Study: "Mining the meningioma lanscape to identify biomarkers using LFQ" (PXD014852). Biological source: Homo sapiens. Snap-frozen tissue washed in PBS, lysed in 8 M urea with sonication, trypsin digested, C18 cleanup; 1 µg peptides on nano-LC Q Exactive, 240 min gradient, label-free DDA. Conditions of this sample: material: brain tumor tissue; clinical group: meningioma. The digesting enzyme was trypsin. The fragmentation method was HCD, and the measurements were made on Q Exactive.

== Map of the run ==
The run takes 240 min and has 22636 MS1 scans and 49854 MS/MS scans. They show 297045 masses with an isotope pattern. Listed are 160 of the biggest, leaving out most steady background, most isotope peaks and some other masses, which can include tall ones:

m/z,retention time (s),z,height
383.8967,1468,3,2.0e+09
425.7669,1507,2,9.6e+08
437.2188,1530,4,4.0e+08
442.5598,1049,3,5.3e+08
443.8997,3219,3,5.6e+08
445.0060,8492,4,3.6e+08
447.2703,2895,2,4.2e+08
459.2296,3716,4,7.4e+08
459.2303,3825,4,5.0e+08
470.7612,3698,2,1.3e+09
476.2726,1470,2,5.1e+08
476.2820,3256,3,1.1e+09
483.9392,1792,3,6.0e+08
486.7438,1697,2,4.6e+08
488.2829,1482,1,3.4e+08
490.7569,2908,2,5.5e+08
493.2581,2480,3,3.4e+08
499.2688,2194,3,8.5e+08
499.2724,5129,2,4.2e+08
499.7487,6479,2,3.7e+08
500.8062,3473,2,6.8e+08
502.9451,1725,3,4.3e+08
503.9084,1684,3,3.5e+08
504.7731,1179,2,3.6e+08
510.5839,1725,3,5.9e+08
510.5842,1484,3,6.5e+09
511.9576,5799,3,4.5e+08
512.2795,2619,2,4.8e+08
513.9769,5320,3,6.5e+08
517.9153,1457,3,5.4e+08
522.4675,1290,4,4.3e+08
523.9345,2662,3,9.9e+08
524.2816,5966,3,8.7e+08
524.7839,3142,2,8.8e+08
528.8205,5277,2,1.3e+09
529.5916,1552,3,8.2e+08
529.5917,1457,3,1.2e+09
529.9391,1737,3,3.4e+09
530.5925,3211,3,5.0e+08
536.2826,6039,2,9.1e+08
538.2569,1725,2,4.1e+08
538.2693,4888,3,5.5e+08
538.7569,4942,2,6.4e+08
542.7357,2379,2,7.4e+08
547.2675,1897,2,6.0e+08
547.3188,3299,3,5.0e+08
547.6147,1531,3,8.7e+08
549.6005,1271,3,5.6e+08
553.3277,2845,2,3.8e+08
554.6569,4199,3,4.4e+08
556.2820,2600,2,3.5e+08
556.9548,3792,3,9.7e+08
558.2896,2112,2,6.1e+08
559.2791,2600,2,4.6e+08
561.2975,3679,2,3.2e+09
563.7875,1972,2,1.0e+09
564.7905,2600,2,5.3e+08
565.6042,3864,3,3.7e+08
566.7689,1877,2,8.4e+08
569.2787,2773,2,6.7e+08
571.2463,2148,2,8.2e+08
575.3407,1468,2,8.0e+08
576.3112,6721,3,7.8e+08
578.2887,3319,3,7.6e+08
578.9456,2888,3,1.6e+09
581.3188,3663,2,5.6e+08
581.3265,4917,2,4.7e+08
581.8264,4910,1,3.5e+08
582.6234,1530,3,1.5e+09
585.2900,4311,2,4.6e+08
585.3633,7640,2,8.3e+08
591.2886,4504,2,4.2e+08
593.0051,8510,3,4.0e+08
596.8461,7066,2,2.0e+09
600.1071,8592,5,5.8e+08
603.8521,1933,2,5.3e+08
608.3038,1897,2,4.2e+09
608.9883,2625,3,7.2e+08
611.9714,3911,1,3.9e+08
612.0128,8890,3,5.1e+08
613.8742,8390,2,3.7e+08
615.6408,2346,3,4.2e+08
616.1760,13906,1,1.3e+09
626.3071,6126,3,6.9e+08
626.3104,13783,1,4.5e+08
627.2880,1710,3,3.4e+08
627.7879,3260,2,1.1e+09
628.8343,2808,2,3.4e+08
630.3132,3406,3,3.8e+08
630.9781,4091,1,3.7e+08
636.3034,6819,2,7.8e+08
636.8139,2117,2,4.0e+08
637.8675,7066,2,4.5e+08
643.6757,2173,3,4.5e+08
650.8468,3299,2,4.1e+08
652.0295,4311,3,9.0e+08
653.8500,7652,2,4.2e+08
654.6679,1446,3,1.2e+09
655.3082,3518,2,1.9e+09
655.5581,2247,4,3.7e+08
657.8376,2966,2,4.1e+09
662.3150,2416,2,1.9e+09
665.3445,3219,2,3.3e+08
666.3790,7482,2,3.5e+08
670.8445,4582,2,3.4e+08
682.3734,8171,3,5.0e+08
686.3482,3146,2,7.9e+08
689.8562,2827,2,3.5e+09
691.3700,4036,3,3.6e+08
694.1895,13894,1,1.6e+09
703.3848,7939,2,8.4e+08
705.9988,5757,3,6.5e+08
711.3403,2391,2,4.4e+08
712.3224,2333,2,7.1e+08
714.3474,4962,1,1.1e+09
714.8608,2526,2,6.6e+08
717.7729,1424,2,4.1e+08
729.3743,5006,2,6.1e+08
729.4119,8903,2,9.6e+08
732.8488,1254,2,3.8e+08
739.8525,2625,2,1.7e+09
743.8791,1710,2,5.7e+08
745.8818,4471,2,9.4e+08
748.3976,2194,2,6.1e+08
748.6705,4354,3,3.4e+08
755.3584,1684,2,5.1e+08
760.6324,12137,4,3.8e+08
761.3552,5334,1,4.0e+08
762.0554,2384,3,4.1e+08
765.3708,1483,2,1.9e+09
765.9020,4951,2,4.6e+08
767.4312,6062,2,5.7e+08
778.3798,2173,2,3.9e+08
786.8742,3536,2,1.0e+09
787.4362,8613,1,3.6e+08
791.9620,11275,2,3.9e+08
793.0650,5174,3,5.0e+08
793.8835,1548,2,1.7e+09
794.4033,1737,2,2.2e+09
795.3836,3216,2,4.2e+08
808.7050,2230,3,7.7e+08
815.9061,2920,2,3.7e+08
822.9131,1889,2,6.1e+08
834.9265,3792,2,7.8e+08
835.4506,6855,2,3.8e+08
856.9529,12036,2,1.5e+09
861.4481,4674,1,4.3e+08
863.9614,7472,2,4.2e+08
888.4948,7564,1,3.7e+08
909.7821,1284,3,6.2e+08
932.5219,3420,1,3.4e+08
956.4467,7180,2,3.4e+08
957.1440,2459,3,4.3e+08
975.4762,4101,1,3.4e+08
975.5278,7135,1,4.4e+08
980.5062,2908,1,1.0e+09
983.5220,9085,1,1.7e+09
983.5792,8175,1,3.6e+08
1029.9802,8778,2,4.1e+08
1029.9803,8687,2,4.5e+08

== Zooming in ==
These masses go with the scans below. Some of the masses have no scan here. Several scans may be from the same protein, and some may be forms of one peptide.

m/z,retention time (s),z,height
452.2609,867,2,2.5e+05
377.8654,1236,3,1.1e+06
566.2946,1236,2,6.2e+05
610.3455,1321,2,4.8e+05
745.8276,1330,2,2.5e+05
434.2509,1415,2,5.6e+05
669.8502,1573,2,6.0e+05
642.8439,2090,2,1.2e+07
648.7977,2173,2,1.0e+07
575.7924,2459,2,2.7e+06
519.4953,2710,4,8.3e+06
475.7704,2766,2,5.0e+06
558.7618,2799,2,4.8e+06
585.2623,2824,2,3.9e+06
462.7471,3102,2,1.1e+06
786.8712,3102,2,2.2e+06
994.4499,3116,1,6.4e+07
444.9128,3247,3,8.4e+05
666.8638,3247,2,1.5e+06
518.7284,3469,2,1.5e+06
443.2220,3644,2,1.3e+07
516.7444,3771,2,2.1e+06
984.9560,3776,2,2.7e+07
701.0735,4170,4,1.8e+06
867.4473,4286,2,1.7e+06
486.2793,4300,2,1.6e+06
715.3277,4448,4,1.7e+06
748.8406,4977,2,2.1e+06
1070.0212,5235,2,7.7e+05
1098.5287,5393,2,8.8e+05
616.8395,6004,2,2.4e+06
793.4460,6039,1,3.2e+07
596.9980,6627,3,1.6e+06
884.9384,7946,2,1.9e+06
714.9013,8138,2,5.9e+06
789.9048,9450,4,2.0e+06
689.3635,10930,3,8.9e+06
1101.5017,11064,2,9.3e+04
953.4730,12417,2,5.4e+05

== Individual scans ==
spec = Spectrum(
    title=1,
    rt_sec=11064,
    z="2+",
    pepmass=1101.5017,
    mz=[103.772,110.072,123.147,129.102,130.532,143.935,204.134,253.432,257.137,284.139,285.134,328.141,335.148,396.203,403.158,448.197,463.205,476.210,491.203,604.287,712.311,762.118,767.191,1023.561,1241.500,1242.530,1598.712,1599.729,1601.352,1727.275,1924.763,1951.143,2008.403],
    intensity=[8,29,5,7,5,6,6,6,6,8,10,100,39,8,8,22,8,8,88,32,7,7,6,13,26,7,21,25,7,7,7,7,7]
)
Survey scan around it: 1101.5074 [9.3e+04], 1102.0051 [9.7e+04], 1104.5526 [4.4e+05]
Match: [Carbamyl]-FHYLPFLPSTEDVYDC[Carbamidomethyl]R
Est. probability: 35%
Protein: HLA class II histocompatibility antigen, DR alpha chain (HLA-DRA, P01903), if the peptide is right
What each peak is: y2 at 335.148, y5 at 712.311, y10 at 1241.500, y13 at 1598.712, b2 at 328.141, b3 at 491.203, b4 at 604.287, a3 at 463.205, H immonium at 110.072

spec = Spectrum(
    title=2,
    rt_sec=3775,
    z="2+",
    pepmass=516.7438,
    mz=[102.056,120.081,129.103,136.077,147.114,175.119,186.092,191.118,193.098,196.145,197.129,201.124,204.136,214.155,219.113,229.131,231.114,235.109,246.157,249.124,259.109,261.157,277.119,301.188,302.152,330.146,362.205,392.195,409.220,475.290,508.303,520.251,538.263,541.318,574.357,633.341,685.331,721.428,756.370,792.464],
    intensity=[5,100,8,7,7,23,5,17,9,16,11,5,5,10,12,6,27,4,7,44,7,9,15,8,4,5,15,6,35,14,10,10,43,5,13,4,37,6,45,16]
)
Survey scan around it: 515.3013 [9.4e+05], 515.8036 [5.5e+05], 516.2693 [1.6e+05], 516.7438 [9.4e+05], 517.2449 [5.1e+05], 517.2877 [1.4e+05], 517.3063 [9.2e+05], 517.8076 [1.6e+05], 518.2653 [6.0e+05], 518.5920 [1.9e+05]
Match: EFAFEYAR
Est. probability: 99%
Protein: Isocitrate dehydrogenase [NAD] subunit alpha, mitochondrial (IDH3A, P50213)
What each peak is: y1 at 175.119, y2 at 246.157, y3 at 409.220, y4 at 538.263, y5 at 685.331, y6 at 756.370, b2 at 277.119, y2-NH3 at 229.131, y3-NH3 at 392.195, y4-H2O at 520.251, b2-H2O at 259.109, b3-H2O at 330.146, a1 at 102.056, a2 at 249.124, int. FA-CO at 191.118, int. FA at 219.113, int. YA at 235.109, F immonium at 120.081, Y immonium at 136.077

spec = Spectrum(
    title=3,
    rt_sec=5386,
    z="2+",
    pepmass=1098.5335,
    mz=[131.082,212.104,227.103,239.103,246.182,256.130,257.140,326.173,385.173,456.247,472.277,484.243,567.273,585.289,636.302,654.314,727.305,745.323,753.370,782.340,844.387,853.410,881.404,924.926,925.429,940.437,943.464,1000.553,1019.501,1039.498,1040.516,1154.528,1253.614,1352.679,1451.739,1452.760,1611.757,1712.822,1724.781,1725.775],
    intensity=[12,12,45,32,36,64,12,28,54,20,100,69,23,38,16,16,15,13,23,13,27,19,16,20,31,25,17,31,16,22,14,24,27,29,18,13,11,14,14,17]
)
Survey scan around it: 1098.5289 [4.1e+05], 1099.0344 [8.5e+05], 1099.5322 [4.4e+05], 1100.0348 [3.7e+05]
Match: unknown

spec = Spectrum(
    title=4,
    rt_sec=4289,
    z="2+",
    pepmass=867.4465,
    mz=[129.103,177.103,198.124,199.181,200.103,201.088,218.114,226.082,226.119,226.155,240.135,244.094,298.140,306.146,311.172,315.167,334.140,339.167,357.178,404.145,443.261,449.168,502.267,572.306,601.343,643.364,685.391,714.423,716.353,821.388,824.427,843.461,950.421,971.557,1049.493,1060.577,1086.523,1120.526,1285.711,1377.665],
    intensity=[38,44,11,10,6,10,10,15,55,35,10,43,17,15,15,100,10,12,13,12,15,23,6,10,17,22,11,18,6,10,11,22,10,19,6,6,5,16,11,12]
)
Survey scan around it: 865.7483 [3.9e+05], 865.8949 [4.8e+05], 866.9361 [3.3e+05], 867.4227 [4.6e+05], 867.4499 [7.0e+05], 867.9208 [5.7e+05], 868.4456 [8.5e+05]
Match: [Carbamidomethyl]-FEDPKFEVIEKPQA
Est. probability: 70%
Protein: ATP synthase peripheral stalk subunit F6, mitochondrial (ATP5PF, P18859), if the peptide is right
What each peak is: y2 at 218.114, y3 at 315.167, y4 at 443.261, y5 at 572.306, y6 at 685.391, y9 at 1060.577, y11 at 1285.711, y11^2 at 643.364, b2 at 334.140, b3 at 449.168, b6 at 821.388, b7 at 950.421, b8 at 1049.493, y2-H2O at 200.103, y2-NH3 at 201.088, y3-NH3 at 298.140, a1 at 177.103, a2 at 306.146, int. PQ-CO at 198.124, int. PQ at 226.119, int. PK at 226.155, int. PKFE at 502.267, int. PKFEVI at 714.423

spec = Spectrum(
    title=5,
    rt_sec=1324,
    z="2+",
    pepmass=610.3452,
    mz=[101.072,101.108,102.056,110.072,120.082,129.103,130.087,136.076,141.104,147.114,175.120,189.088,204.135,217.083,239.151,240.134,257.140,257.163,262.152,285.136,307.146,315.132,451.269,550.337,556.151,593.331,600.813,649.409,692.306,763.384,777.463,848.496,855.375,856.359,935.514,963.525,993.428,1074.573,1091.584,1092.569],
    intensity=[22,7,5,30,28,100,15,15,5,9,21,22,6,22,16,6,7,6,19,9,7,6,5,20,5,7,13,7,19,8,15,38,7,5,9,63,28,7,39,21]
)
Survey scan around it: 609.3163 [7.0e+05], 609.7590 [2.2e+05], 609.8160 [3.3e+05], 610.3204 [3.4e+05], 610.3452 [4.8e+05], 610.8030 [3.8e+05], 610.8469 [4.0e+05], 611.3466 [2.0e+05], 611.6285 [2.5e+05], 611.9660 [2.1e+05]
Match: KQDAQVVLYR
Est. probability: 99%
Protein: DNA-dependent protein kinase catalytic subunit (PRKDC, P78527)
What each peak is: y1 at 175.120, y3 at 451.269, y4 at 550.337, y5 at 649.409, y6 at 777.463, y7 at 848.496, y8 at 963.525, y9 at 1091.584, b2 at 257.163, y9-NH3 at 1074.573, b2-H2O at 239.151, b2-NH3 at 240.134, a1 at 101.108, int. QDA at 315.132, Q immonium at 101.072, Y immonium at 136.076

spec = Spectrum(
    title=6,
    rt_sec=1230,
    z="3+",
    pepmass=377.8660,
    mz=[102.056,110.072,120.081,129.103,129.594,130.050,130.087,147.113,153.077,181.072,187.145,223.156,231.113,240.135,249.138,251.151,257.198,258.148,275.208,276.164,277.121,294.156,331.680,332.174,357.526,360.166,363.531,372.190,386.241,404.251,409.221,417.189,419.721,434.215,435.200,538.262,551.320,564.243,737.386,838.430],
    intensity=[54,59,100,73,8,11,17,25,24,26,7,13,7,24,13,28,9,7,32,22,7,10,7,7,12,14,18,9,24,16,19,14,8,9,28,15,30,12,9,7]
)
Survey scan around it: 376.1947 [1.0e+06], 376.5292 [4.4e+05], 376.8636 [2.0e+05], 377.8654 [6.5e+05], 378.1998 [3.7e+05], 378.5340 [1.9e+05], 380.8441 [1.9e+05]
Match: [Carbamyl]-HLTGEFEKK
Est. probability: 90%
Protein: GTP-binding nuclear protein Ran (RAN, P62826)
What each peak is: y1 at 147.113, y2 at 275.208, y3 at 404.251, y4 at 551.320, y4^2 at 276.164, y6 at 737.386, y7 at 838.430, y7^2 at 419.721, b1 at 181.072, b2 at 294.156, y1-H2O at 129.103, y1-NH3 at 130.087, y2-H2O at 257.198, y2-NH3^2 at 129.594, y3-H2O at 386.241, y5-H2O^2 at 331.680, y5-NH3^2 at 332.174, b4-H2O at 434.215, a1 at 153.077, precursor-NH3^3 at 372.190, int. EF at 277.121, E immonium at 102.056, H immonium at 110.072, F immonium at 120.081

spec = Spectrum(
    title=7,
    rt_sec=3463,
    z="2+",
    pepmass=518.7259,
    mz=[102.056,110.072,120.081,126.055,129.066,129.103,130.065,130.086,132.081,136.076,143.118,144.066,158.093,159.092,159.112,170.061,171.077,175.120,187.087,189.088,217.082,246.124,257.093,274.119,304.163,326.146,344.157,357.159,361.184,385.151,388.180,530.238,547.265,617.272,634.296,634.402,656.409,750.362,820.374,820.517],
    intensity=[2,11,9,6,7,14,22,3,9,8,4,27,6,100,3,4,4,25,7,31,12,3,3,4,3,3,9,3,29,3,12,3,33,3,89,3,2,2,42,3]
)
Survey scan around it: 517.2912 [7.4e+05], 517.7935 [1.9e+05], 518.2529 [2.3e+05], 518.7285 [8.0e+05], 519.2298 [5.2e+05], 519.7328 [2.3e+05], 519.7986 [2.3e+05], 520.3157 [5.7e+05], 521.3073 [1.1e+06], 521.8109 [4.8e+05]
Match: DTWSWGER
Est. probability: 99%
Protein: Galectin-3-binding protein (LGALS3BP, Q08380)
What each peak is: y1 at 175.120, y2 at 304.163, y3 at 361.184, y4 at 547.265, y5 at 634.296, y6 at 820.374, b2 at 217.082, y1-NH3 at 158.093, y3-NH3 at 344.157, y4-NH3 at 530.238, y5-NH3 at 617.272, b3-H2O at 385.151, a2 at 189.088, int. WS-CO at 246.124, int. WS at 274.119, E immonium at 102.056, W immonium at 159.092

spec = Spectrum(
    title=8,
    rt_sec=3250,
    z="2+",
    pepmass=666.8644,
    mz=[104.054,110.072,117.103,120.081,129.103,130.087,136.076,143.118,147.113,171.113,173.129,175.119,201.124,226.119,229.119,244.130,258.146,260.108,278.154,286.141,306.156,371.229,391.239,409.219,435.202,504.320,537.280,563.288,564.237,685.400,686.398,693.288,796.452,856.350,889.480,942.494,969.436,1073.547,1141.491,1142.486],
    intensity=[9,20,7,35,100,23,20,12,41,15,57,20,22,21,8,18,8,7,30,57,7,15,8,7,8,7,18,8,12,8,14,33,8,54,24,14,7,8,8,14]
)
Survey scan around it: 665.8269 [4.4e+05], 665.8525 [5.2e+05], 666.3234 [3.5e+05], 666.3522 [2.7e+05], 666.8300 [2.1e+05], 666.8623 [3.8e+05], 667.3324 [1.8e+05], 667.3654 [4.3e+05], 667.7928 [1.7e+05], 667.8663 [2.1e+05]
Match: SLDKNGVDLLMK
Est. probability: 99%
Protein: Actin-related protein 2/3 complex subunit 5 (ARPC5, O15511)
What each peak is: y1 at 147.113, y2 at 278.154, y3 at 391.239, y4 at 504.320, y8 at 889.480, b2 at 201.124, b9 at 942.494, y1-H2O at 129.103, y1-NH3 at 130.087, a2 at 173.129, M immonium at 104.054

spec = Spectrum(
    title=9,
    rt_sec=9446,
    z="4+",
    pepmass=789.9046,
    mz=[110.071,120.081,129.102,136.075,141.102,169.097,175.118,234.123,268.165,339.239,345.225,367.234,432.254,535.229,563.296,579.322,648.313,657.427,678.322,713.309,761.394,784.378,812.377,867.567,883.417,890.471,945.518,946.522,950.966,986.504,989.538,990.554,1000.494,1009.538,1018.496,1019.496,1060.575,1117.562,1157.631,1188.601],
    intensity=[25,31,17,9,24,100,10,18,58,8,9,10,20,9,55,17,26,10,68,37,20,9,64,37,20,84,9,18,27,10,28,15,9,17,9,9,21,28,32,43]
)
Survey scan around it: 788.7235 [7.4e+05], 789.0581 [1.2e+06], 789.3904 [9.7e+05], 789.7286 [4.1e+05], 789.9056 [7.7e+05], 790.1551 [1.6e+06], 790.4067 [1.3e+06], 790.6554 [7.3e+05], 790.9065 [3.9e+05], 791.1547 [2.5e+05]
Match: AYYHLLEQVAPKGDEEGVPAVVIDMSGLR
Est. probability: 99%
Protein: Plastin-2 (LCP1, P13796)
What each peak is: y1 at 175.118, y3 at 345.225, y4 at 432.254, y5 at 563.296, y6 at 678.322, y8 at 890.471, y9 at 989.538, y10 at 1060.575, y11 at 1157.631, y11^2 at 579.322, b4 at 535.229, b5 at 648.313, b6 at 761.394, b8 at 1018.496, b9 at 1117.562, b10 at 1188.601, b17^2 at 950.966, b18^2 at 1000.494, int. AP-CO at 141.102, int. AP at 169.097, int. VAP at 268.165, int. VPAV at 367.234, H immonium at 110.071, Y immonium at 136.075, b8+i at 1019.496

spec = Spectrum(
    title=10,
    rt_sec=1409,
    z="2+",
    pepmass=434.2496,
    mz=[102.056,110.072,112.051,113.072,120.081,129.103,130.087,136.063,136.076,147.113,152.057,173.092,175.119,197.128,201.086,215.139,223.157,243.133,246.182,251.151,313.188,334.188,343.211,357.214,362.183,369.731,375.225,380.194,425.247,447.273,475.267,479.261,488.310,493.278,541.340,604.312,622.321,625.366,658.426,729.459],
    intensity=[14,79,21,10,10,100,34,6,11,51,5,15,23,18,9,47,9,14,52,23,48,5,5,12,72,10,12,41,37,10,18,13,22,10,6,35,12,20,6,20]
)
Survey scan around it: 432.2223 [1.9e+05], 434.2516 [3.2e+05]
Match: LEHIEVK
Est. probability: 75%
Also possible: ELHIEVK [20%]
The peaks leave doubt about the order of one residue pair.
Protein: Leucine--tRNA ligase, cytoplasmic (LARS1, Q9P2J5) (or a close relative), if the peptide is right
What each peak is for the leading candidate: y1 at 147.113, y2 at 246.182, y3 at 375.225, y4 at 488.310, y5 at 625.366, y5^2 at 313.188, b2 at 243.133, b3 at 380.194, b4 at 493.278, b5 at 622.321, y1-H2O at 129.103, y1-NH3 at 130.087, y3-H2O at 357.214, b3-H2O at 362.183, b4-H2O at 475.267, b5-H2O at 604.312, a2 at 215.139, precursor-H2O^2 at 425.247, int. HI-CO at 223.157, int. HI at 251.151, int. HIEV at 479.261, E immonium at 102.056, H immonium at 110.072

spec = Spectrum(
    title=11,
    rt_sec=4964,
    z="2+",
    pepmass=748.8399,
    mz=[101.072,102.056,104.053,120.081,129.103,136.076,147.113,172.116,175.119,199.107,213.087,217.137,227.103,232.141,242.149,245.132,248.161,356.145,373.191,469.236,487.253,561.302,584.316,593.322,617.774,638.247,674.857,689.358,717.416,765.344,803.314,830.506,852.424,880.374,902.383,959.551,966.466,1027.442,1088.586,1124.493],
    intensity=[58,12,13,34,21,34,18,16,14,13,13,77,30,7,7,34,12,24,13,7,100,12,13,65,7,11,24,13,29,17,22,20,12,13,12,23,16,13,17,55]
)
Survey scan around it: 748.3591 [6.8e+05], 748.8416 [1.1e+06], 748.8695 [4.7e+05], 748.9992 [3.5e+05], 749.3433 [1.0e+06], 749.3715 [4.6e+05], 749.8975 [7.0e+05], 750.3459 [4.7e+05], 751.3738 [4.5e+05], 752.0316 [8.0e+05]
Match: MLQPFDYDPNEK
Est. probability: 99%
Protein: Vesicle-associated membrane protein-associated protein A (VAPA, Q9P0L0) (or a close relative)
What each peak is: y1 at 147.113, y4 at 487.253, y6 at 765.344, y7 at 880.374, y8 at 1027.442, y9 at 1124.493, b2 at 245.132, b3 at 373.191, y1-H2O at 129.103, y10-H2O^2 at 617.774, a2 at 217.137, int. DP at 213.087, int. LQ at 242.149, int. PFDYD at 638.247, Q immonium at 101.072, E immonium at 102.056, M immonium at 104.053, F immonium at 120.081, Y immonium at 136.076

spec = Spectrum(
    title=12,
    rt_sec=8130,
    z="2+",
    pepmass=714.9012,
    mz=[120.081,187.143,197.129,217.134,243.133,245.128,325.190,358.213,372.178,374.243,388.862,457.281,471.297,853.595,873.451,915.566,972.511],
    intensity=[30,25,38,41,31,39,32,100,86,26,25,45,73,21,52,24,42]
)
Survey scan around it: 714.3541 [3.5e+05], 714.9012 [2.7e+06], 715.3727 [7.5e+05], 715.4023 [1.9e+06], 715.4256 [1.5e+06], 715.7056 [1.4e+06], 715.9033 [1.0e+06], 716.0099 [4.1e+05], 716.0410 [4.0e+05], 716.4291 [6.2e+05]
Match: VPFLVLEC[Carbamidomethyl]PNLK
Est. probability: 90%
Protein: Oligosaccharyltransferase complex subunit OSTC (OSTC, Q9NRP0)
What each peak is: y3 at 374.243, y4 at 471.297, y7 at 873.451, y8 at 972.511, b2 at 197.129, b4 at 457.281, y6-NH3^2 at 372.178, int. PF-CO at 217.134, int. LE at 243.133, int. PF at 245.128, int. PNL at 325.190, int. PFL at 358.213, F immonium at 120.081

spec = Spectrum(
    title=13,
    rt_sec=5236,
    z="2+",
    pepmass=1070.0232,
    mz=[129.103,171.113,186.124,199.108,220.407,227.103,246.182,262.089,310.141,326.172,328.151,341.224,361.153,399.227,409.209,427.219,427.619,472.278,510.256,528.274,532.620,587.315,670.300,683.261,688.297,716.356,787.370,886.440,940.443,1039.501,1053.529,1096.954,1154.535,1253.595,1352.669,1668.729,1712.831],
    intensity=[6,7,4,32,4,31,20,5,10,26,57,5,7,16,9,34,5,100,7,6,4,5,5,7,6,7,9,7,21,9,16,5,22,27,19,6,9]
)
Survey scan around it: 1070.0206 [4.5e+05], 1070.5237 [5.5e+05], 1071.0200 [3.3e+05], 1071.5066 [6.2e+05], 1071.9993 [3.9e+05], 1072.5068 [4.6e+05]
Match: TPEVTC[Carbamidomethyl]VVVDVSHEDPEVK
Est. probability: 99%
Protein: Immunoglobulin gamma-1 heavy chain (P0DOX5) (or a close relative)
What each peak is: y2 at 246.182, y4 at 472.278, y5 at 587.315, y6 at 716.356, y8 at 940.443, y9 at 1039.501, y10 at 1154.535, y11 at 1253.595, y12 at 1352.669, y15 at 1712.831, b2 at 199.108, b3 at 328.151, b4 at 427.219, b5 at 528.274, b6 at 688.297, b7 at 787.370, b8 at 886.440, y1-H2O at 129.103, b3-H2O at 310.141, b4-H2O at 409.209, b5-H2O at 510.256, b6-H2O at 670.300, a2 at 171.113, a4 at 399.227, int. PE at 227.103, int. TC[Carbamidomethyl] at 262.089, int. PEV at 326.172, int. VTC[Carbamidomethyl] at 361.153

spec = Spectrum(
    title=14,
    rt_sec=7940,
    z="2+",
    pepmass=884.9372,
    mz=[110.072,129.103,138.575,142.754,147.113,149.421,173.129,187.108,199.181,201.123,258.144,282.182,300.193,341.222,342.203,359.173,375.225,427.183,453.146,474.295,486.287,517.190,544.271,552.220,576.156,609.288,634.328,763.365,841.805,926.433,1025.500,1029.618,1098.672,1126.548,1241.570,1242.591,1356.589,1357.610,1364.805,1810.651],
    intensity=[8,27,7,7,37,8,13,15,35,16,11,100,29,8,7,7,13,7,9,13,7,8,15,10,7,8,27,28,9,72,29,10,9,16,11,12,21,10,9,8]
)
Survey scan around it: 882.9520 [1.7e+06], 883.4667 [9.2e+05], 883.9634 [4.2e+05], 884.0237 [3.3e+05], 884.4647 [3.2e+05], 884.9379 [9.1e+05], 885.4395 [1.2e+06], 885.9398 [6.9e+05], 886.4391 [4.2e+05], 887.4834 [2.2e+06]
Match: VSLLDDTVYEC[Carbamidomethyl]VVEK
Est. probability: 99%
Protein: Protein 4.1 (EPB41, P11171)
What each peak is: y1 at 147.113, y3 at 375.225, y4 at 474.295, y5 at 634.328, y6 at 763.365, y7 at 926.433, y8 at 1025.500, y9 at 1126.548, y10 at 1241.570, b2 at 187.108, b3 at 300.193, y1-H2O at 129.103, y2-H2O at 258.144, b3-H2O at 282.182, int. SL-CO at 173.129, int. SL at 201.123, int. LLD at 342.203, int. C[Carbamidomethyl]VV at 359.173, int. YEC[Carbamidomethyl] at 453.146

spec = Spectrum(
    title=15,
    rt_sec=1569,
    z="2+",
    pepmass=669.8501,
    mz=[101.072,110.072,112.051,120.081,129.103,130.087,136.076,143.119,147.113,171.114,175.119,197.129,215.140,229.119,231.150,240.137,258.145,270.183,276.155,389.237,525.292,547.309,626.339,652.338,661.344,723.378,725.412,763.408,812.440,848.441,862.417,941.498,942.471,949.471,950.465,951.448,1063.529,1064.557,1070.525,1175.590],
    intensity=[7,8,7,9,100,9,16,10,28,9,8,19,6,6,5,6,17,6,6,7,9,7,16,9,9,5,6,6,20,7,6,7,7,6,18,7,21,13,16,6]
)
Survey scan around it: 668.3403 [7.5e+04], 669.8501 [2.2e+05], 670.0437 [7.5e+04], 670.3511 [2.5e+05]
Match: KFNTSDVSAIEK
Est. probability: 99%
Protein: Hexokinase-1 (HK1, P19367)
What each peak is: y1 at 147.113, y2 at 276.155, y3 at 389.237, y5 at 547.309, y8 at 848.441, y9 at 949.471, b9 at 950.465, b10 at 1063.529, y1-H2O at 129.103, y1-NH3 at 130.087, y2-H2O at 258.145, precursor-NH3^2 at 661.344, F immonium at 120.081

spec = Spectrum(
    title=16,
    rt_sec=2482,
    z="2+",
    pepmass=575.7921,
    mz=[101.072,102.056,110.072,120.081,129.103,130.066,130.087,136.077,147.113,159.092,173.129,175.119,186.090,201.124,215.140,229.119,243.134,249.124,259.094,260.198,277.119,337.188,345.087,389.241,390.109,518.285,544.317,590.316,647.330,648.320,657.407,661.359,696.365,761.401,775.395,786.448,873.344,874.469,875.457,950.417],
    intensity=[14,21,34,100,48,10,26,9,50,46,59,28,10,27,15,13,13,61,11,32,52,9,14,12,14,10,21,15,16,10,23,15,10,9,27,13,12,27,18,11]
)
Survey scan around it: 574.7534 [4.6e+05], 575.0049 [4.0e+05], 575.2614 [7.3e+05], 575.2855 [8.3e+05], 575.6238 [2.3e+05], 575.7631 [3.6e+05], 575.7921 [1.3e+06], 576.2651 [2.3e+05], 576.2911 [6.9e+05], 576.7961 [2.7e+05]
Match: FEVNASNLEK
Est. probability: 98%
Protein: Leucine--tRNA ligase, cytoplasmic (LARS1, Q9P2J5)
What each peak is: y1 at 147.113, y3 at 389.241, y5 at 590.316, y6 at 661.359, y7 at 775.395, y8 at 874.469, b2 at 277.119, y1-H2O at 129.103, y1-NH3 at 130.087, a2 at 249.124, int. EV-CO at 201.124, int. LE-CO at 215.140, int. EV at 229.119, int. LE at 243.134, E immonium at 102.056, F immonium at 120.081

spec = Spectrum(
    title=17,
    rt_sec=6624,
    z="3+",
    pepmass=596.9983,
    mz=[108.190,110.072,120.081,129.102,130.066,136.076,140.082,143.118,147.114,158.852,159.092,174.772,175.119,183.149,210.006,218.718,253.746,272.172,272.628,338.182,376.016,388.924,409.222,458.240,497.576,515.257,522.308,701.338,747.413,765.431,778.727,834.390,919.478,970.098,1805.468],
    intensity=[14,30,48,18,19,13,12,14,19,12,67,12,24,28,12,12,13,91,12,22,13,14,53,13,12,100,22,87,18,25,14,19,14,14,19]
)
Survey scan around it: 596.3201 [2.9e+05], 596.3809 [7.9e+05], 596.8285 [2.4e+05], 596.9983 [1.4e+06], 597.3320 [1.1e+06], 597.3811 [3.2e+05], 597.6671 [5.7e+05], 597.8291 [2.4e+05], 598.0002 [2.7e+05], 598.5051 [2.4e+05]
Match: SLHALVGSPIIWGGEPR
Est. probability: 99%
Protein: Acyl-coenzyme A thioesterase 1 (ACOT1, Q86TX2) (or a close relative)
What each peak is: y1 at 175.119, y2 at 272.172, y4 at 458.240, y5 at 515.257, y6 at 701.338, b3 at 338.182, b4 at 409.222, b5 at 522.308, b8 at 765.431, b8-H2O at 747.413, H immonium at 110.072, W immonium at 159.092

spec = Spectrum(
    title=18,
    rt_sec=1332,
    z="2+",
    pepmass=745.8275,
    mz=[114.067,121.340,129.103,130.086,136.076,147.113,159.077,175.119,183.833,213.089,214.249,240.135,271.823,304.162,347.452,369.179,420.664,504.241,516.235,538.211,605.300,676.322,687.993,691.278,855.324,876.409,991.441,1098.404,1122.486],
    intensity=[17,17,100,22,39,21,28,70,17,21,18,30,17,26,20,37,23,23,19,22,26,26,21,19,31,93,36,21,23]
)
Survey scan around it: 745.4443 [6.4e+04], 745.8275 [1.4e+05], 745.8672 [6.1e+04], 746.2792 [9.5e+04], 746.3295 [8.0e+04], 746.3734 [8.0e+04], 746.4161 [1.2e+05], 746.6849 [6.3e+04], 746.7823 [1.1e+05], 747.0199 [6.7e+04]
Match: [Gln->pyro-Glu]-QKEMDEAATAEER
Est. probability: 99%
Protein: Eukaryotic translation initiation factor 4 gamma 1 (EIF4G1, Q04637)
What each peak is: y1 at 175.119, y2 at 304.162, y4 at 504.241, y5 at 605.300, y6 at 676.322, y8 at 876.409, y9 at 991.441, y10 at 1122.486, b2 at 240.135, b3 at 369.179

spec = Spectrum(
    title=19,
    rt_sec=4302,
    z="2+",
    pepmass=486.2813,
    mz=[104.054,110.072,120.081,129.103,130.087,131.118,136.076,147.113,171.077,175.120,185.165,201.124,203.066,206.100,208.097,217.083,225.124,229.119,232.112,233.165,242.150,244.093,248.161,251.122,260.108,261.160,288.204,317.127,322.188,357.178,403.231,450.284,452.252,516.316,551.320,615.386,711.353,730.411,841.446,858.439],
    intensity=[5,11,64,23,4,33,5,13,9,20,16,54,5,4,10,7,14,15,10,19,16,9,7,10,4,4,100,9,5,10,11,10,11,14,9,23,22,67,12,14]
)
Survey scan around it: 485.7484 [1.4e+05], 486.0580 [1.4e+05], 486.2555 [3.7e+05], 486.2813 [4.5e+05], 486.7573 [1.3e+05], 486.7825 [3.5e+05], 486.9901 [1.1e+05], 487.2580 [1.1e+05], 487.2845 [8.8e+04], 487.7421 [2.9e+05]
Match: LQDVIDLR
Est. probability: 50%
Also possible: LQDVLDLR [50%]
I/L variants: identical fragment masses.
Protein: Eukaryotic translation initiation factor 4 gamma 1 (EIF4G1, Q04637) (or a close relative)
What each peak is for the leading candidate: y1 at 175.120, y2 at 288.204, y3 at 403.231, y4 at 516.316, y5 at 615.386, y6 at 730.411, b2 at 242.150, b3 at 357.178, y7-NH3 at 841.446, b2-NH3 at 225.124, b5-H2O at 551.320, int. ID-CO at 201.124, int. ID at 229.119, int. QD at 244.093

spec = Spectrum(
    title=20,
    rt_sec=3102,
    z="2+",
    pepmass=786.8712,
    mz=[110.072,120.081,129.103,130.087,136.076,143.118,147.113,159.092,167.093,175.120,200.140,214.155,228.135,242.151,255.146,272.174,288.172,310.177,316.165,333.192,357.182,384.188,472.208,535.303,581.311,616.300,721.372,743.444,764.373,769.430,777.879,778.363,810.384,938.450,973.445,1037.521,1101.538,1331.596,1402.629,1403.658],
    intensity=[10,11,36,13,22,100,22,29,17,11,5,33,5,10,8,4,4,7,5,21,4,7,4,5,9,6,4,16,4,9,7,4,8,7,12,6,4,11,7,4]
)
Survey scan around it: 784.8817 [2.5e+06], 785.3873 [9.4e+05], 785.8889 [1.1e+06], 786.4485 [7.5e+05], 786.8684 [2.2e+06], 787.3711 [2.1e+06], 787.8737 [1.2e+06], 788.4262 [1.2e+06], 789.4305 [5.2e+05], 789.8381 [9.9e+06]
Match: [Carbamidomethyl]-IADDKYNDTFWK
Est. probability: 85%
Protein: Endoplasmin (HSP90B1, P14625)
What each peak is: y1 at 147.113, y2 at 333.192, y4 at 581.311, y6 at 810.384, y7 at 973.445, y8 at 1101.538, y10 at 1331.596, y11 at 1402.629, b2 at 242.151, b3 at 357.182, b4 at 472.208, y1-H2O at 129.103, y1-NH3 at 130.087, y2-NH3 at 316.165, a1 at 143.118, a2 at 214.155, precursor-H2O^2 at 777.879, precursor-NH3^2 at 778.363, F immonium at 120.081, Y immonium at 136.076, W immonium at 159.092

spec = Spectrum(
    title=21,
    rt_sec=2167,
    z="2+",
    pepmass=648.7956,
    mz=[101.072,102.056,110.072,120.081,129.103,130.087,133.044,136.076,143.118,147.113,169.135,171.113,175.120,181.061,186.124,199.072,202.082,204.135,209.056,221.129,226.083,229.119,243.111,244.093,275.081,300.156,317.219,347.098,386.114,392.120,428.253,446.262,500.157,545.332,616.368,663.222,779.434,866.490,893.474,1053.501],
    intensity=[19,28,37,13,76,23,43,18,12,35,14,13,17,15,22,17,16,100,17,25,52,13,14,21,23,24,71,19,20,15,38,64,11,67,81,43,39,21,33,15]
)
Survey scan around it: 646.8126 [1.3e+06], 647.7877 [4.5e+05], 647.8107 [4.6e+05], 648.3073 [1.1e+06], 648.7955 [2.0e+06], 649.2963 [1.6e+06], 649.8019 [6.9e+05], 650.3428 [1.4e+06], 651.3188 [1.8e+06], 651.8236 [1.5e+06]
Match: ENC[Carbamidomethyl]NYAVELGK
Est. probability: 99%
Protein: Plastin-2 (LCP1, P13796) (or a close relative)
What each peak is: y1 at 147.113, y2 at 204.135, y3 at 317.219, y4 at 446.262, y5 at 545.332, y6 at 616.368, y7 at 779.434, y8 at 893.474, y9 at 1053.501, b2 at 244.093, y1-H2O at 129.103, y1-NH3 at 130.087, y2-H2O at 186.124, y4-H2O at 428.253, b2-H2O at 226.083, b3-H2O at 386.114, b4-H2O at 500.157, b5-H2O at 663.222, a1 at 102.056, int. AV-CO at 143.118, int. AV at 171.113, int. VE at 229.119, int. NC[Carbamidomethyl] at 275.081, int. AVE at 300.156, C(cam) immonium at 133.044, Y immonium at 136.076

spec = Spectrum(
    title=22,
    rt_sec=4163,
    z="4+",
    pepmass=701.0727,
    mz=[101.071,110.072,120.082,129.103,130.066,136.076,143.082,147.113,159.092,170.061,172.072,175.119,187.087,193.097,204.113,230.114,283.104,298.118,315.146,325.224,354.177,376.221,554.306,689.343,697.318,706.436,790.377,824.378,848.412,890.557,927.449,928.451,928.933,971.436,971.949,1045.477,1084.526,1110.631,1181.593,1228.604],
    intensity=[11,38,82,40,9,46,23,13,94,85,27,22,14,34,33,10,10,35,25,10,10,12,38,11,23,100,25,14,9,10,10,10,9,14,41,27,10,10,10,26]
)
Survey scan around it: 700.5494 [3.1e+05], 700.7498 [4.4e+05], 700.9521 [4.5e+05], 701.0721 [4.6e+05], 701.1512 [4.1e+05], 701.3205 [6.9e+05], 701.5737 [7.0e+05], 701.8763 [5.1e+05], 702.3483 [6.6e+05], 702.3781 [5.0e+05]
Match: WQQGNVFSC[Carbamidomethyl]SVMHEALHNHYTQK
Est. probability: 90%
Protein: Immunoglobulin gamma-1 heavy chain (P0DOX5) (or a close relative)
What each peak is: y1 at 147.113, y3 at 376.221, y6 at 790.377, y7 at 927.449, y11^2 at 689.343, y16^2 at 971.436, b2 at 315.146, y1-H2O at 129.103, b2-NH3 at 298.118, Q immonium at 101.071, H immonium at 110.072, F immonium at 120.082, Y immonium at 136.076, W immonium at 159.092, y7+i at 928.451

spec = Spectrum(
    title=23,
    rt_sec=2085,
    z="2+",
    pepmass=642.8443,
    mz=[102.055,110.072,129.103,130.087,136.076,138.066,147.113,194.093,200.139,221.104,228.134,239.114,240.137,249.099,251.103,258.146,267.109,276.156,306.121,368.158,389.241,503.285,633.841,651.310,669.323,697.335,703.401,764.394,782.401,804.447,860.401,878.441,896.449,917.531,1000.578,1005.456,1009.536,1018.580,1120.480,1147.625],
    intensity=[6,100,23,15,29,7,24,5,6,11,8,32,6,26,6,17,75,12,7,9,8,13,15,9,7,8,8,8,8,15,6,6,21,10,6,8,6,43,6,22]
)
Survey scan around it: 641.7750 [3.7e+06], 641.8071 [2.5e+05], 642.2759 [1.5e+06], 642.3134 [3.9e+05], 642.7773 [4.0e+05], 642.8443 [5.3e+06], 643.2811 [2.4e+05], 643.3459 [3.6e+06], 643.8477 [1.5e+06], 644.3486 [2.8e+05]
Match: HETLTSLNLEK
Est. probability: 99%
Protein: Protein FAM162A (FAM162A, Q96A26)
What each peak is: y1 at 147.113, y2 at 276.156, y3 at 389.241, y4 at 503.285, y6 at 703.401, y7 at 804.447, y8 at 917.531, y9 at 1018.580, y10 at 1147.625, b2 at 267.109, b3 at 368.158, b6 at 669.323, b7 at 782.401, b8 at 896.449, b9 at 1009.536, y1-H2O at 129.103, y1-NH3 at 130.087, y2-H2O at 258.146, y9-H2O at 1000.578, b2-H2O at 249.099, b6-H2O at 651.310, b7-H2O at 764.394, b8-H2O at 878.441, a2 at 239.114, precursor-H2O^2 at 633.841, int. LN-CO at 200.139, int. LN at 228.134, E immonium at 102.055, H immonium at 110.072

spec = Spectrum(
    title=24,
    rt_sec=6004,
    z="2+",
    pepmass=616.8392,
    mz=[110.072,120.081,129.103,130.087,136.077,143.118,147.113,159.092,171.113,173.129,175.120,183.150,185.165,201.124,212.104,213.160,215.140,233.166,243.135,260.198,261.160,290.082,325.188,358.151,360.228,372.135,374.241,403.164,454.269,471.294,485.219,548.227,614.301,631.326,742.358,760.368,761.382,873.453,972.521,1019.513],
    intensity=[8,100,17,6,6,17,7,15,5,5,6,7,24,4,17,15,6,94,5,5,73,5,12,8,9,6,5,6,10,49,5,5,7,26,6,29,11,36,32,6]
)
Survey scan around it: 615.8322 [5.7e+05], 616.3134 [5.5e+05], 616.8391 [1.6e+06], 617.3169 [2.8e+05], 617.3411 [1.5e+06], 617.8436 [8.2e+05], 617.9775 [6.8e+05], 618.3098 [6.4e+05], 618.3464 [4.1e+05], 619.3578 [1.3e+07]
Relative to scan 12, the neutral mass is about 196.12 Da lighter. Shared peaks include that scan's y3, y4, y7 and y8. Moved by the same mass: scan 12's b4 to 261.160 (b2 here).
Match: FLVLEC[Carbamidomethyl]PNLK
Est. probability: 99%
Protein: Oligosaccharyltransferase complex subunit OSTC (OSTC, Q9NRP0)
What each peak is: y1 at 147.113, y2 at 260.198, y3 at 374.241, y4 at 471.294, y5 at 631.326, y6 at 760.368, y7 at 873.453, y8 at 972.521, b2 at 261.160, b3 at 360.228, y1-H2O at 129.103, y1-NH3 at 130.087, y4-NH3 at 454.269, y5-NH3 at 614.301, y6-H2O at 742.358, a2 at 233.166, int. LV-CO at 185.165, int. PN at 212.104, int. LV at 213.160, int. LE-CO at 215.140, int. LE at 243.135, int. EC[Carbamidomethyl] at 290.082, int. PNL at 325.188, int. C[Carbamidomethyl]PN at 372.135, int. LEC[Carbamidomethyl] at 403.164, int. C[Carbamidomethyl]PNL at 485.219, F immonium at 120.081

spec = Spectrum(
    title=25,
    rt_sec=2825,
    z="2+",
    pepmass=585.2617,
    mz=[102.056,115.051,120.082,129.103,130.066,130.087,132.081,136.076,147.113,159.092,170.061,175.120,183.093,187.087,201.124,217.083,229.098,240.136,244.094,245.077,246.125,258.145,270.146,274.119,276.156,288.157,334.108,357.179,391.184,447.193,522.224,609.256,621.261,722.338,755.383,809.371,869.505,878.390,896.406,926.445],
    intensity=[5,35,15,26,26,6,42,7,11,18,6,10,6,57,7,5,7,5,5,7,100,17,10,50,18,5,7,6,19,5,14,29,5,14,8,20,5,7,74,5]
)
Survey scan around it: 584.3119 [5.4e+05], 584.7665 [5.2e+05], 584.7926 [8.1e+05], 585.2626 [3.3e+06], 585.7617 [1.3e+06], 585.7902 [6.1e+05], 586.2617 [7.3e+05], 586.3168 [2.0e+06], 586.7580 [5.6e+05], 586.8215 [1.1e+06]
Match: SWSSLSMDEK
Est. probability: 99%
Protein: Cytochrome c oxidase subunit 4 isoform 1, mitochondrial (COX4I1, P13073)
What each peak is: y1 at 147.113, y2 at 276.156, y3 at 391.184, y4 at 522.224, y5 at 609.256, y6 at 722.338, y7 at 809.371, y8 at 896.406, b2 at 274.119, y1-H2O at 129.103, y1-NH3 at 130.087, y2-H2O at 258.145, y8-H2O at 878.390, a2 at 246.125, int. SL at 201.124, int. DE-CO at 217.083, int. DE at 245.077, int. SSL-H2O at 270.146, int. SSL at 288.157, int. SMD at 334.108, int. LSMD at 447.193, E immonium at 102.056, W immonium at 159.092

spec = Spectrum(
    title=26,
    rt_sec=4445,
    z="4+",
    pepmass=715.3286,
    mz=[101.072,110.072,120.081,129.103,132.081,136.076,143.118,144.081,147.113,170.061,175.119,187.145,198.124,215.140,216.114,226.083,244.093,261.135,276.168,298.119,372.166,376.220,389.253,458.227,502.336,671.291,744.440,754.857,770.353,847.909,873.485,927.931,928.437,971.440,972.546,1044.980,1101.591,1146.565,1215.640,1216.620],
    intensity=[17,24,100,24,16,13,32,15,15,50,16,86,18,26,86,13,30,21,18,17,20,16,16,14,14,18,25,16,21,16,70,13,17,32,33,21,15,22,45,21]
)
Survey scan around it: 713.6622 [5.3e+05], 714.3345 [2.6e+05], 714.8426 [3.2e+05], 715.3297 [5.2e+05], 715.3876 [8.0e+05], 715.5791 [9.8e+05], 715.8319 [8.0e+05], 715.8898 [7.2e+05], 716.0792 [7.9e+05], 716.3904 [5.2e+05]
Match: [Carbamidomethyl]-WQQGNVFSC[Carbamidomethyl]SVMHEALHNHYTQK
Est. probability: 30%
Protein: Immunoglobulin gamma-1 heavy chain (P0DOX5) (or a close relative), if the peptide is right
What each peak is: y1 at 147.113, y3 at 376.220, y12^2 at 754.857, y14^2 at 847.909, y15^2 at 927.931, y16^2 at 971.440, y17^2 at 1044.980, b2 at 372.166, b5 at 671.291, b6 at 770.353, y1-H2O at 129.103, a1 at 216.114, Q immonium at 101.072, H immonium at 110.072, F immonium at 120.081, Y immonium at 136.076, y15^2+i at 928.437

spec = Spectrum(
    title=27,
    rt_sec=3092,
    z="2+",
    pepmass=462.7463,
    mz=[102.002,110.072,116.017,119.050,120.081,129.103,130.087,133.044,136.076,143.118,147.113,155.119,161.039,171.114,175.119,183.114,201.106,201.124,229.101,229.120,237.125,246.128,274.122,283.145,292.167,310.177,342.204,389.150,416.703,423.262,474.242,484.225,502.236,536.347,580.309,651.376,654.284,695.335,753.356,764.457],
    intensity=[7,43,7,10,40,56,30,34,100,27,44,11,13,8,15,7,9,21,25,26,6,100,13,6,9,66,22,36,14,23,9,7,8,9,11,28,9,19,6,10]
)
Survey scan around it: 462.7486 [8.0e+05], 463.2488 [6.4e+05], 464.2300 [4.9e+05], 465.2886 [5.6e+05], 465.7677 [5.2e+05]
Match: C[Carbamidomethyl]LDIIYK
Est. probability: 99%
Protein: DNA-dependent protein kinase catalytic subunit (PRKDC, P78527)
What each peak is: y1 at 147.113, y2 at 310.177, y3 at 423.262, y4 at 536.347, y5 at 651.376, y6 at 764.457, b2 at 274.122, b3 at 389.150, b4 at 502.236, y1-H2O at 129.103, y1-NH3 at 130.087, y2-H2O at 292.167, b4-H2O at 484.225, a1 at 133.044, a2 at 246.128, a4 at 474.242, int. LD-CO at 201.124, int. LD at 229.120, int. LDI at 342.204, Y immonium at 136.076

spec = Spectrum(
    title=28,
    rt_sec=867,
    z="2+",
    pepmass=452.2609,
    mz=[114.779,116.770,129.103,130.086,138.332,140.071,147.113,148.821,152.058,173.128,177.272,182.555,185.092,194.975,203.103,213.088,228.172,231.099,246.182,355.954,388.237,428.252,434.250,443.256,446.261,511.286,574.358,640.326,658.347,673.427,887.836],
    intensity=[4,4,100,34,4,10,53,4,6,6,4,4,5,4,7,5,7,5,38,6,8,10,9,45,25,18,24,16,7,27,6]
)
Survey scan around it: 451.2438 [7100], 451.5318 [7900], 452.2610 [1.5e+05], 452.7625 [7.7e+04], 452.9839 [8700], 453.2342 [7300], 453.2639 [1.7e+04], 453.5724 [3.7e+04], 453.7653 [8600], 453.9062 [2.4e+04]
Match: ETVKAEVK
Est. probability: 99%
Protein: Protein 4.1 (EPB41, P11171)
What each peak is: y1 at 147.113, y2 at 246.182, y4 at 446.261, y5 at 574.358, y6 at 673.427, b2 at 231.099, b6 at 658.347, y1-H2O at 129.103, y1-NH3 at 130.086, y2-H2O at 228.172, y4-H2O at 428.252, b2-H2O at 213.088, b5-H2O at 511.286, b6-H2O at 640.326, a2 at 203.103, precursor-H2O^2 at 443.256

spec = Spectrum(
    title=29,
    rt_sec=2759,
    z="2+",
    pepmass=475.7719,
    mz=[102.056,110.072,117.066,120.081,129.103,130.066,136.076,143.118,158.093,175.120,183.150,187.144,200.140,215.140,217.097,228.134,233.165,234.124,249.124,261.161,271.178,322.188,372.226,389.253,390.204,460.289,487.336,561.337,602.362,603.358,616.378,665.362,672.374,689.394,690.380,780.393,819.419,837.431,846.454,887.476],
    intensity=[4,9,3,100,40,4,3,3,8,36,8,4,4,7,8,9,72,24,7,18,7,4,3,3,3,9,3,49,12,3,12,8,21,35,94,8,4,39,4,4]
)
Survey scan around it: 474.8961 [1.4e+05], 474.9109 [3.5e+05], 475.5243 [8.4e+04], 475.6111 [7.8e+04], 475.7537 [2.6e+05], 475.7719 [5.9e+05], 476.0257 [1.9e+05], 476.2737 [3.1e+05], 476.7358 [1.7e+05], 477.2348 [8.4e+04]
Match: LFETATLR
Est. probability: 99%
Protein: Endoplasmin (HSP90B1, P14625)
What each peak is: y1 at 175.120, y3 at 389.253, y4 at 460.289, y5 at 561.337, y6 at 690.380, b2 at 261.161, b3 at 390.204, y1-NH3 at 158.093, y2-NH3 at 271.178, y3-NH3 at 372.226, y6-H2O at 672.374, a2 at 233.165, int. TL-CO at 187.144, int. TL at 215.140, E immonium at 102.056, F immonium at 120.081

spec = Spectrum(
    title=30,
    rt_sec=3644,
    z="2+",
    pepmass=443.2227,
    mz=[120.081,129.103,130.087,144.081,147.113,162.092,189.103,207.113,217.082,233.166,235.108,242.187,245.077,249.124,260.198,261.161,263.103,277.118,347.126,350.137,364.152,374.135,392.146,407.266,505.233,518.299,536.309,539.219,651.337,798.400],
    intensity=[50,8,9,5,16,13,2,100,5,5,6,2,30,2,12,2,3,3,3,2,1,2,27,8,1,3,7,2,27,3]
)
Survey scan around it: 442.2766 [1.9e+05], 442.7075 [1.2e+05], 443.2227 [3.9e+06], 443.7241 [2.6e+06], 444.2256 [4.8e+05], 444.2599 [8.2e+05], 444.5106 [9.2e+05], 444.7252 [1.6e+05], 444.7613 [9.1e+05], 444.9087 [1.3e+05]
Match: SFDEFIK
Est. probability: 99%
Protein: Plastin-2 (LCP1, P13796)
What each peak is: y1 at 147.113, y2 at 260.198, y3 at 407.266, y4 at 536.309, y5 at 651.337, y6 at 798.400, b2 at 235.108, b3 at 350.137, y1-H2O at 129.103, y1-NH3 at 130.087, y2-H2O at 242.187, y4-H2O at 518.299, a2 at 207.113, int. DE-CO at 217.082, int. FI-CO at 233.166, int. DE at 245.077, int. EF-CO at 249.124, int. FI at 261.161, int. FD at 263.103, int. EF at 277.118, int. FDE-H2O at 374.135, int. FDE at 392.146, int. DEFI at 505.233, int. FDEF at 539.219, F immonium at 120.081

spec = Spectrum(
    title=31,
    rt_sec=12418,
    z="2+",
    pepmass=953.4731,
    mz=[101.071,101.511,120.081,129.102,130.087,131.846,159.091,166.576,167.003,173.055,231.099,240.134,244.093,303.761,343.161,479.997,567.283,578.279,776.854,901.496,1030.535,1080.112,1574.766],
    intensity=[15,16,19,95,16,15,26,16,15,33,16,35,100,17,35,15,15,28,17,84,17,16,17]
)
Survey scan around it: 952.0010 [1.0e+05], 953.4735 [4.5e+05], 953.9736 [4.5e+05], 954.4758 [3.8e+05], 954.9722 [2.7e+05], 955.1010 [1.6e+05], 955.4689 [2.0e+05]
Match: [Carbamyl]-EAVEKEFEPLLNWMK
Est. probability: 40%
Protein: Endoplasmin (HSP90B1, P14625), if the peptide is right
What each peak is: y4 at 578.279, y7 at 901.496, y8 at 1030.535, b1 at 173.055, b2 at 244.093, b3 at 343.161, y1-H2O at 129.102, y1-NH3 at 130.087, F immonium at 120.081, W immonium at 159.091

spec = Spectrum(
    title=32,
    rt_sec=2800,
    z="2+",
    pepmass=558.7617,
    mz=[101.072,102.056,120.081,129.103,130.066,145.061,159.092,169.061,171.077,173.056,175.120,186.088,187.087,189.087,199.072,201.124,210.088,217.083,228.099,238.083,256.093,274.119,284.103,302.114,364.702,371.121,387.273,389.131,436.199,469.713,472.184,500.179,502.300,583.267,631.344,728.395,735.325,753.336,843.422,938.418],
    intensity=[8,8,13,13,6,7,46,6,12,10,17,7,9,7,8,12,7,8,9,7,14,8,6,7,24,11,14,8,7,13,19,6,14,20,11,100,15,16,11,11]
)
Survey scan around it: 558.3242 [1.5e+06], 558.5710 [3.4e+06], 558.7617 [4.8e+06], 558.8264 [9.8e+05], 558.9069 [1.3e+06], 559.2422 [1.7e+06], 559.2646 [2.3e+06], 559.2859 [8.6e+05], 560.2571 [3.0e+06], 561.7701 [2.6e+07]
Match: [Carbamyl]-TEDFRMFK
Est. probability: 35%
Protein: U2 snRNP-associated SURP motif-containing protein (U2SURP, O15042), if the peptide is right
What each peak is: y5 at 728.395, y5^2 at 364.702, y6 at 843.422, b1 at 145.061, b3 at 389.131, y1-H2O at 129.103, b2-H2O at 256.093, b3-H2O at 371.121, E immonium at 102.056, F immonium at 120.081

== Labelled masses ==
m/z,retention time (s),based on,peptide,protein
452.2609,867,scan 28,ETVKAEVK,EPB41
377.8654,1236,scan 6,[Carbamyl]-HLTGEFEKK,RAN
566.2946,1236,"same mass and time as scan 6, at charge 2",[Carbamyl]-HLTGEFEKK,RAN
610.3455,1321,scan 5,KQDAQVVLYR,PRKDC
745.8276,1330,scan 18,[Gln->pyro-Glu]-QKEMDEAATAEER,EIF4G1
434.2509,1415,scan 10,LEHIEVK (uncertain),"LARS1 (or a close relative), if the peptide is right"
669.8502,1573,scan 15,KFNTSDVSAIEK,HK1
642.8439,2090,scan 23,HETLTSLNLEK,FAM162A
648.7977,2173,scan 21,ENC[Carbamidomethyl]NYAVELGK,LCP1 (or a close relative)
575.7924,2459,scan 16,FEVNASNLEK,LARS1
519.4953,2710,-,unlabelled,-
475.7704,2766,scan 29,LFETATLR,HSP90B1
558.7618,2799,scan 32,[Carbamyl]-TEDFRMFK (only a guess),"U2SURP, if the peptide is right"
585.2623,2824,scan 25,SWSSLSMDEK,COX4I1
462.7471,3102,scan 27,C[Carbamidomethyl]LDIIYK,PRKDC
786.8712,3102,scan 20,[Carbamidomethyl]-IADDKYNDTFWK,HSP90B1
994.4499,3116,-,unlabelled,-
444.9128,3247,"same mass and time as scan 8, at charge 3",SLDKNGVDLLMK,ARPC5
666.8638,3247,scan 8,SLDKNGVDLLMK,ARPC5
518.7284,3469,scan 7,DTWSWGER,LGALS3BP
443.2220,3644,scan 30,SFDEFIK,LCP1
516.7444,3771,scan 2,EFAFEYAR,IDH3A
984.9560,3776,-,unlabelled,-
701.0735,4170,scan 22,WQQGNVFSC[Carbamidomethyl]SVMHEALHNHYTQK,Immunoglobulin gamma-1 heavy chain (P0DOX5) (or a close relative)
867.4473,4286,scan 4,[Carbamidomethyl]-FEDPKFEVIEKPQA (uncertain),"ATP5PF, if the peptide is right"
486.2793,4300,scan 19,LQDVIDLR (I or L uncertain),EIF4G1 (or a close relative)
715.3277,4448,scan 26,[Carbamidomethyl]-WQQGNVFSC[Carbamidomethyl]SVMHEALHNHYTQK (only a guess),"Immunoglobulin gamma-1 heavy chain (P0DOX5) (or a close relative), if the peptide is right"
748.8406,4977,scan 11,MLQPFDYDPNEK,VAPA (or a close relative)
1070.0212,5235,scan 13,TPEVTC[Carbamidomethyl]VVVDVSHEDPEVK,Immunoglobulin gamma-1 heavy chain (P0DOX5) (or a close relative)
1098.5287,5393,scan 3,unlabelled,-
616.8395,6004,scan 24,FLVLEC[Carbamidomethyl]PNLK,OSTC
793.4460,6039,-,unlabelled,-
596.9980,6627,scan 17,SLHALVGSPIIWGGEPR,ACOT1 (or a close relative)
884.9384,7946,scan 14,VSLLDDTVYEC[Carbamidomethyl]VVEK,EPB41
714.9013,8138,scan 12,VPFLVLEC[Carbamidomethyl]PNLK,OSTC
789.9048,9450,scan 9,AYYHLLEQVAPKGDEEGVPAVVIDMSGLR,LCP1
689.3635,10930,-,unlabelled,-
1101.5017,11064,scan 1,[Carbamyl]-FHYLPFLPSTEDVYDC[Carbamidomethyl]R (only a guess),"HLA-DRA, if the peptide is right"
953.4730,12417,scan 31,[Carbamyl]-EAVEKEFEPLLNWMK (only a guess),"HSP90B1, if the peptide is right"

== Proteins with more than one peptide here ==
- Scans 5 and 27: 2 peptides of DNA-dependent protein kinase catalytic subunit (PRKDC, P78527). These scans cover residues 2435-2441 and 2764-2773 of its 4128 residues.
- Scans 9, 21 and 30: 3 peptides of Plastin-2 (LCP1, P13796). These scans cover residues 70-76, 298-326 and 458-468 of its 627 residues. 1 of the peptides could also come from a close relative.
- Scans 12 and 24: 2 peptides of Oligosaccharyltransferase complex subunit OSTC (OSTC, Q9NRP0). These scans cover residues 7-18 of its 149 residues.
- Scans 13 and 22: 2 peptides of Immunoglobulin gamma-1 heavy chain (P0DOX5). These scans cover residues 258-276 and 419-441 of its 449 residues. Each could also come from a close relative. Scan 26 may belong here too.
- Scans 14 and 28: 2 peptides of Protein 4.1 (EPB41, P11171). These scans cover residues 214-228 and 590-597 of its 864 residues.
- Scans 18 and 19: 2 peptides of Eukaryotic translation initiation factor 4 gamma 1 (EIF4G1, Q04637). These scans cover residues 865-877 and 979-986 of its 1599 residues. 1 of the peptides could also come from a close relative.
- Scans 20 and 29: 2 peptides of Endoplasmin (HSP90B1, P14625). These scans cover residues 475-486 and 717-724 of its 803 residues. Scan 31 may belong here too.